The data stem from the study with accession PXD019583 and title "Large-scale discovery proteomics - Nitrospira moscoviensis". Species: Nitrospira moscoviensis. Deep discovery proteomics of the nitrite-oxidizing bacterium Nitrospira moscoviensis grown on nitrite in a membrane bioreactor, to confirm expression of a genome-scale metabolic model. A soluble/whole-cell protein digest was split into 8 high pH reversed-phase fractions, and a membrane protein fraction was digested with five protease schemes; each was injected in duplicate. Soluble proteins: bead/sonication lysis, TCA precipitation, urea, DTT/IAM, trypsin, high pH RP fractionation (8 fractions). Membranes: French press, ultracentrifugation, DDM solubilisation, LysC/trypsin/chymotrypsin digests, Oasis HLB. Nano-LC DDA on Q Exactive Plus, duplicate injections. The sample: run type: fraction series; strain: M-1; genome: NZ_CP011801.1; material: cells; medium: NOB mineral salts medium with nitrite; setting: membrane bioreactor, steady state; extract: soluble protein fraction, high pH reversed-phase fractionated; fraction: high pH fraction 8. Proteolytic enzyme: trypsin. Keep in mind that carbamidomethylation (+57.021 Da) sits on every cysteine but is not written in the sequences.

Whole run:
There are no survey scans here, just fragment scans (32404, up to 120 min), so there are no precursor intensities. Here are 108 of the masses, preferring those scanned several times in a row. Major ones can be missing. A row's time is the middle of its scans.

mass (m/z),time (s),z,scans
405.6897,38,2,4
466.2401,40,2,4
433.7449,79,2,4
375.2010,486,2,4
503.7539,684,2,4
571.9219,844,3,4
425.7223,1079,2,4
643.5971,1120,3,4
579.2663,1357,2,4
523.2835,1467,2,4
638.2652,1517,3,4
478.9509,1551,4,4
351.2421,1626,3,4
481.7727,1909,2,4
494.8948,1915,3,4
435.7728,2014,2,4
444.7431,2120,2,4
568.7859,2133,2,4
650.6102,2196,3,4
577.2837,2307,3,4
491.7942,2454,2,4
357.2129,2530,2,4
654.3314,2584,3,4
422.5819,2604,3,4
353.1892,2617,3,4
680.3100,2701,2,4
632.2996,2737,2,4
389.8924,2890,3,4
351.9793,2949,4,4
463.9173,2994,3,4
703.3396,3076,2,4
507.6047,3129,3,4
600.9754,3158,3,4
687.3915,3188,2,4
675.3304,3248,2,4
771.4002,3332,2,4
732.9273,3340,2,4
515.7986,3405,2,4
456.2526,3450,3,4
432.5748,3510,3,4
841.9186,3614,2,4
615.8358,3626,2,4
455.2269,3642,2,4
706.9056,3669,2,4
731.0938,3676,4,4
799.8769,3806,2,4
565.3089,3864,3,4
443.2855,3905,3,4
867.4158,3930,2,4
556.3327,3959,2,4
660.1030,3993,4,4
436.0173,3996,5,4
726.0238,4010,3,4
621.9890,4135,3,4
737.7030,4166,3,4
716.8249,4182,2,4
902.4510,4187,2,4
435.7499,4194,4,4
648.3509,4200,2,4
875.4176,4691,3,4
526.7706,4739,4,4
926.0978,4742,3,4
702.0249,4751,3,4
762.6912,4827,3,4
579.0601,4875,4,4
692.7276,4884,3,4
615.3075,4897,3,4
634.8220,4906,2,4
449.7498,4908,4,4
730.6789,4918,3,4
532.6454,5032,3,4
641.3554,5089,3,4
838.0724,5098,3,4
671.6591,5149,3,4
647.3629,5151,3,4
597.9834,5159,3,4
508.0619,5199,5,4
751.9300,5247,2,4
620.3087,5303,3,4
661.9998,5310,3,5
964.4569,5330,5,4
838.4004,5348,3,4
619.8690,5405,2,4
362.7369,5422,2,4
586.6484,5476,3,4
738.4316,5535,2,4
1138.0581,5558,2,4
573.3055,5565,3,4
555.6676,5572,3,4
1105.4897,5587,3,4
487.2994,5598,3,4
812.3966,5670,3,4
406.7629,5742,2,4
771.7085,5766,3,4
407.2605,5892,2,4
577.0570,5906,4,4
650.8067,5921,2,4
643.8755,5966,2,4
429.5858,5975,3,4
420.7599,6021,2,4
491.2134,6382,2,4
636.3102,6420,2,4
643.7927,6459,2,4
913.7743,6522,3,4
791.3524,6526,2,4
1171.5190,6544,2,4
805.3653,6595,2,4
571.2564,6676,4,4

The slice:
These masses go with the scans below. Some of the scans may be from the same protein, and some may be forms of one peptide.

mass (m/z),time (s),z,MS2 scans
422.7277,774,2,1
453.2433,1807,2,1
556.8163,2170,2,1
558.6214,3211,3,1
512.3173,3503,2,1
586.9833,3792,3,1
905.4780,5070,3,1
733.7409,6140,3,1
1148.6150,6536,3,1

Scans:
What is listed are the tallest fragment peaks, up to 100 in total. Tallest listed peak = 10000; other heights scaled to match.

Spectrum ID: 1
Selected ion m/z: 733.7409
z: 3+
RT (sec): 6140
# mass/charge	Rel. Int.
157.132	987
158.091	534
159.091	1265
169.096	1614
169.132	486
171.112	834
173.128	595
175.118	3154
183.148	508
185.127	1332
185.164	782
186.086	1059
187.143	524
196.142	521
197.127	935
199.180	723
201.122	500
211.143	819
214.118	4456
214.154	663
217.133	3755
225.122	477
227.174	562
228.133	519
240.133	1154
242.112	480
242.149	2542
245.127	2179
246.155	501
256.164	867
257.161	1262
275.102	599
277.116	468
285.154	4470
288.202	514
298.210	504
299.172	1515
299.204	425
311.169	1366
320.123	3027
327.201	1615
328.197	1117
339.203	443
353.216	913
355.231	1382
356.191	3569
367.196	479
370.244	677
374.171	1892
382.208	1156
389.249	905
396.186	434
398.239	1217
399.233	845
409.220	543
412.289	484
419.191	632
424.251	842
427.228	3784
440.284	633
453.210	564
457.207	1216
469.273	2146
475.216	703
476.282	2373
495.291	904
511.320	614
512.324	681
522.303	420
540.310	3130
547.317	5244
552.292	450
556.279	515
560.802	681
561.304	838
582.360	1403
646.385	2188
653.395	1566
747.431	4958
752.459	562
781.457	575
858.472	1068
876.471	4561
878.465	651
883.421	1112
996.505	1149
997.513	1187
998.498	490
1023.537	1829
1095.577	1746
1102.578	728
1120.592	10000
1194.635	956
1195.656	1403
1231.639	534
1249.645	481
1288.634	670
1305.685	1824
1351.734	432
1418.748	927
Fragment ions:
m/z 175.12: y1
m/z 288.20: y2
m/z 389.25: y3
m/z 476.28: y4
m/z 547.32: y5
m/z 646.39: y6
m/z 747.43: y7
m/z 876.47: y8
m/z 1023.54: y9
m/z 1120.59: y10
m/z 560.80: y10^2+
m/z 1305.69: y12
m/z 1418.75: y13
m/z 214.12: b3
m/z 285.15: b4
m/z 356.19: b5
m/z 427.23: b6
m/z 540.31: b7
m/z 653.40: b8
m/z 781.46: b9
m/z 158.09: y1-17
m/z 858.47: y8-18
m/z 1102.58: y10-18
m/z 552.29: y10-17^2+
m/z 1231.64: y11-17
m/z 1288.63: y12-17
m/z 409.22: b6-18
m/z 522.30: b7-18
m/z 257.16: a4
m/z 328.20: a5
m/z 399.23: a6
m/z 157.13: AL-28 internal
m/z 171.11: LG internal
m/z 173.13: TV-28 internal
m/z 185.13: AL internal
m/z 186.09: GQ internal
m/z 199.18: LL-28 internal
m/z 201.12: TV internal
m/z 214.15: LQ-28 internal
m/z 217.13: PF-28 internal
m/z 227.17: LL internal
m/z 242.15: LQ internal
m/z 245.13: PF internal
m/z 256.16: AAL internal
m/z 277.12: FE internal
m/z 298.21: ALL internal
m/z 299.17: QLG internal
m/z 327.20: AAAL internal
m/z 355.23: LLQ internal
m/z 374.17: PFE internal
m/z 475.22: PFET internal
m/z 561.30: y10^2+ 13C
Possible sequences:
#1 AAAAAALLQLGQPFETVASTLR	0.99
From: HEAT repeat domain-containing protein (NITMOv2_3656, A0A0K2GGG0)

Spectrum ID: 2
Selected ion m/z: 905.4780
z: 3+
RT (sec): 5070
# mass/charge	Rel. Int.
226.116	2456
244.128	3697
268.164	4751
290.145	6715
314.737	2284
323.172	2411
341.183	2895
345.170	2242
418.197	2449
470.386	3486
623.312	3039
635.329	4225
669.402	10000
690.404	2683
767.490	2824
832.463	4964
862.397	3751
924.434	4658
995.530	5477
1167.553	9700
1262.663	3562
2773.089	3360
Fragment ions: nothing assigned
Possible sequences: unknown

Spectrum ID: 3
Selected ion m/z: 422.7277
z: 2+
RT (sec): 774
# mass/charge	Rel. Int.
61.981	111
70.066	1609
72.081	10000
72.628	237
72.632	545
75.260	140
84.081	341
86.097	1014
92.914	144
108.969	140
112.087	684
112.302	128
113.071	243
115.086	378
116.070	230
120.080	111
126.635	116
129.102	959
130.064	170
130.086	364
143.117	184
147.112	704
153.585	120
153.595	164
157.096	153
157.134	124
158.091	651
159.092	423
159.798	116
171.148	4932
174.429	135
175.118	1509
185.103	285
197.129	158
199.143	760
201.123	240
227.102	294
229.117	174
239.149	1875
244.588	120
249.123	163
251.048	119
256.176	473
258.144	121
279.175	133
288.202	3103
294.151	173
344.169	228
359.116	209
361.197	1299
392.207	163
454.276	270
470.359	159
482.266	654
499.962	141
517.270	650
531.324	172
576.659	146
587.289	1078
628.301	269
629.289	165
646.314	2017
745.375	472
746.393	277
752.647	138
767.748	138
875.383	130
Fragment ions:
m/z 175.12: y1
m/z 288.20: y2
m/z 517.27: y4
m/z 646.31: y5
m/z 745.38: y6
m/z 199.14: b2
m/z 158.09: y1-17
m/z 628.30: y5-18
m/z 629.29: y5-17
m/z 171.15: a2
m/z 201.12: VE-28 internal
m/z 229.12: VE internal
m/z 359.12: END internal
m/z 72.08: imm. V
m/z 86.10: imm. L/I
m/z 112.09: imm. R-17
Possible sequences:
#1 VVENDLR	0.99
From: Phosphate-specific transport system accessory protein PhoU (phoU, A0A0K2GJG8)

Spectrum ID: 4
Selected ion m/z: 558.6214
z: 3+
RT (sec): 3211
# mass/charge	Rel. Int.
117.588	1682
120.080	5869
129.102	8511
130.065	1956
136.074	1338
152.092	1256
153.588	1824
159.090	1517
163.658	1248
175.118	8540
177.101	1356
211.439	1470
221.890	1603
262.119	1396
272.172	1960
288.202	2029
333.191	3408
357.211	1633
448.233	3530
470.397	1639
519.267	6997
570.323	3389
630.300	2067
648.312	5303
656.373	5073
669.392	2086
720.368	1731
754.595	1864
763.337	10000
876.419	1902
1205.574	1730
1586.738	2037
Fragment ions:
m/z 175.12: y1
m/z 288.20: y2
m/z 448.23: y3
m/z 519.27: y4
m/z 648.31: y5
m/z 763.34: y6
m/z 876.42: y7
m/z 570.32: b5
m/z 669.39: b6
m/z 630.30: y5-18
m/z 357.21: KLD internal
Possible sequences:
#1 VNKLDVEIDEACLR	0.99
From: Phosphate-specific transport system accessory protein PhoU (phoU, A0A0K2GJG8)

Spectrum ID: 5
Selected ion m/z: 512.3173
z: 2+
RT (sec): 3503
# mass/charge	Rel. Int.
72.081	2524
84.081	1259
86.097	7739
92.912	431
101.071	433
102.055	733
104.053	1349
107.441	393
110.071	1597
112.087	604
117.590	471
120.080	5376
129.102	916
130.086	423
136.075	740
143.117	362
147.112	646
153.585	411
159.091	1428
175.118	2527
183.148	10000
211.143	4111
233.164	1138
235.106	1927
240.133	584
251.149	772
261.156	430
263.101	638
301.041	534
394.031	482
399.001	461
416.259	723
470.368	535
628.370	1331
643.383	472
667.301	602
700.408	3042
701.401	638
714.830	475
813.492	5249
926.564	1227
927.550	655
Fragment ions:
m/z 175.12: y1
m/z 416.26: y4
m/z 643.38: y6
m/z 700.41: y7
m/z 813.49: y8
m/z 926.56: y9
m/z 211.14: b2
m/z 183.15: a2
m/z 86.10: imm. L/I
m/z 112.09: imm. R-17
Possible sequences:
#1 PILGNLGALR	0.99
From: Aminotransferase (NITMOv2_1610, A0A0K2GAZ4)

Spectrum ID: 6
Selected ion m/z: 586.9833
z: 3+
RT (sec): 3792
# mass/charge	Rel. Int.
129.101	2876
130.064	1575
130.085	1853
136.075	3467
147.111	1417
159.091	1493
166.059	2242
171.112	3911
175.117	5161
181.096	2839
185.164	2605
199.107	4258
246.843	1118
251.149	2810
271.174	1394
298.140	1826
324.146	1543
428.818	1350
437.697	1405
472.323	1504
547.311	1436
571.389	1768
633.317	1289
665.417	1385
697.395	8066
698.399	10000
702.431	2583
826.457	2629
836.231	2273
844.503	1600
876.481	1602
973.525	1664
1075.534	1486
Fragment ions:
m/z 175.12: y1
m/z 472.32: y4
m/z 571.39: y5
m/z 702.43: y6
m/z 844.50: y8
m/z 251.15: b2
m/z 271.17: y2-17
Possible sequences:
#1 LHVSHDPEAAMVALIR	0.90
From: Csm6 6H domain-containing protein (NITMOv2_4618, A0A0K2GJ71)

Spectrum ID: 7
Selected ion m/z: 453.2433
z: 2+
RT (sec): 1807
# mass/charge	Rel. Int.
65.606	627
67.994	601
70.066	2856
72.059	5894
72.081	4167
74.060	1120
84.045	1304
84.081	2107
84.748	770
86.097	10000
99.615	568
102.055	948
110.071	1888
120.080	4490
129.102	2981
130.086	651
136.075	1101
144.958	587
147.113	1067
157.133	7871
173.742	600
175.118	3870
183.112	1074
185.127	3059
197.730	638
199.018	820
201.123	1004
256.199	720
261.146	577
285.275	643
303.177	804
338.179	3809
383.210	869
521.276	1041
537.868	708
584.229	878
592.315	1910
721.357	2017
Fragment ions:
m/z 175.12: y1
m/z 303.18: y2
m/z 521.28: y4
m/z 261.15: y4^2+
m/z 592.32: y5
m/z 721.36: y6
m/z 185.13: b2
m/z 157.13: a2
m/z 84.05: imm. E-18
m/z 86.10: imm. L/I
m/z 102.06: imm. E
m/z 120.08: imm. F
Possible sequences:
#1 ALEAFAQR	0.99
From: Csm6 6H domain-containing protein (NITMOv2_4618, A0A0K2GJ71)

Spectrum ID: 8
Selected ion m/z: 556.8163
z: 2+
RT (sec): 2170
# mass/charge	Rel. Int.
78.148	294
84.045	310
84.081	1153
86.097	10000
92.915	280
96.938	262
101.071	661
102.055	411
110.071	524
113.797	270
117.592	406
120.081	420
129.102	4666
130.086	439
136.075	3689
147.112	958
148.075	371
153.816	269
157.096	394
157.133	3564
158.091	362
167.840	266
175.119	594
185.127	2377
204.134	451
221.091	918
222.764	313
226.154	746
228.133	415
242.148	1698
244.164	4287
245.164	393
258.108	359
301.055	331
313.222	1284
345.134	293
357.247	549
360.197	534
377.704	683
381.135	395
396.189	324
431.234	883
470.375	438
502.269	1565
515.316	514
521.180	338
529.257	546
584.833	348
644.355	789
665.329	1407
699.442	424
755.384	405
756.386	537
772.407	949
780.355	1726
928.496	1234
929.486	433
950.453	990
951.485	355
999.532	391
Fragment ions:
m/z 147.11: y1
m/z 244.16: y2
m/z 357.25: y3
m/z 515.32: y5
m/z 644.36: y6
m/z 772.41: y7
m/z 928.50: y9
m/z 999.53: y10
m/z 185.13: b2
m/z 242.15: b3
m/z 756.39: b8
m/z 129.10: y1-18
m/z 130.09: y1-17
m/z 226.15: y2-18
m/z 755.38: y7-17
m/z 377.70: y7-18^2+
m/z 157.13: a2
m/z 157.10: GV internal
m/z 228.13: VQ internal
m/z 258.11: QE internal
m/z 84.05: imm. E-18
m/z 84.08: imm. K-17
m/z 86.10: imm. L/I
m/z 101.07: imm. Q
m/z 102.06: imm. E
Possible sequences:
#1 LAGVQESALPK	0.99
From: Csm6 6H domain-containing protein (NITMOv2_4618, A0A0K2GJ71)
Probably co-isolated: YGIDYAAGQR/2 at m/z 557.27, with y1 175.12, b2 221.09, y3 360.20, y4 431.23, y5 502.27, y6 665.33, y7 780.36

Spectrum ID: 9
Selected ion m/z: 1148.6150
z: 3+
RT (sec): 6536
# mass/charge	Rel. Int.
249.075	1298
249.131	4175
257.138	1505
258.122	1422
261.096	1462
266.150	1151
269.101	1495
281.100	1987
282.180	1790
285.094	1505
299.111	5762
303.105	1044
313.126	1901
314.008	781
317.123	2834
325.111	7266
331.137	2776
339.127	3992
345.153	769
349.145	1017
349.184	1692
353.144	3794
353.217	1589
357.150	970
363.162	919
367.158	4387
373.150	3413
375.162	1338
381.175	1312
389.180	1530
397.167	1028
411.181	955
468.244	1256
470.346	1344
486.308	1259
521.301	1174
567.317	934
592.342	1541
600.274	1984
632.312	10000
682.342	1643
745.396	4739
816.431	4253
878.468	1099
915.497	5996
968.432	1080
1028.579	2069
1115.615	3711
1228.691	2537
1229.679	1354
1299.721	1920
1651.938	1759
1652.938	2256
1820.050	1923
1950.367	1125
Fragment ions:
m/z 349.18: y3
m/z 632.31: y5
m/z 745.40: y6
m/z 816.43: y7
m/z 915.50: y8
m/z 1028.58: y9
m/z 1115.62: y10
m/z 1228.69: y11
m/z 1299.72: y12
m/z 1651.94: y16
m/z 1820.05: y18
m/z 258.12: b2
m/z 373.15: b3
m/z 600.27: b5
m/z 968.43: b9
m/z 1229.68: y25-17^2+
m/z 345.15: a3
m/z 266.15: PAP internal
m/z 282.18: API internal
m/z 353.22: APIA internal
m/z 468.24: PGDVV internal
m/z 1652.94: y16 13C
Possible sequences:
#1 AWDVQPGDVVVDLTGAPAPIAAALSIVALPWSSR as its M+1 isotope	0.90
From: Csm6 6H domain-containing protein (NITMOv2_4618, A0A0K2GJ71)

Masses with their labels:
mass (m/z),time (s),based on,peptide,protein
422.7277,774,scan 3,VVENDLR,phoU
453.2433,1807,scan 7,ALEAFAQR,Csm6 6H domain-containing protein (A0A0K2GJ71)
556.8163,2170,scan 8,LAGVQESALPK,Csm6 6H domain-containing protein (A0A0K2GJ71)
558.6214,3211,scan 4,VNKLDVEIDEACLR,phoU
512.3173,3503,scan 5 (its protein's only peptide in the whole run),PILGNLGALR,Aminotransferase (A0A0K2GAZ4) (rests on one peptide)
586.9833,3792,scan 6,LHVSHDPEAAMVALIR,Csm6 6H domain-containing protein (A0A0K2GJ71)
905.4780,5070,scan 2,unlabelled,-
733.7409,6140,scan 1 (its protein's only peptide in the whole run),AAAAAALLQLGQPFETVASTLR,HEAT repeat domain-containing protein (A0A0K2GGG0) (rests on one peptide)
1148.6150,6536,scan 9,AWDVQPGDVVVDLTGAPAPIAAALSIVALPWSSR as its M+1 isotope,Csm6 6H domain-containing protein (A0A0K2GJ71)

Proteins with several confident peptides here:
- Scans 3 and 4: 2 peptides of Phosphate-specific transport system accessory protein PhoU (phoU, A0A0K2GJG8). These scans cover residues 45-65 of its 230 residues.
- Scans 6, 7, 8 and 9: 4 peptides of Csm6 6H domain-containing protein (NITMOv2_4618, A0A0K2GJ71). These scans cover residues 88-121, 278-301 and 402-412 of its 418 residues.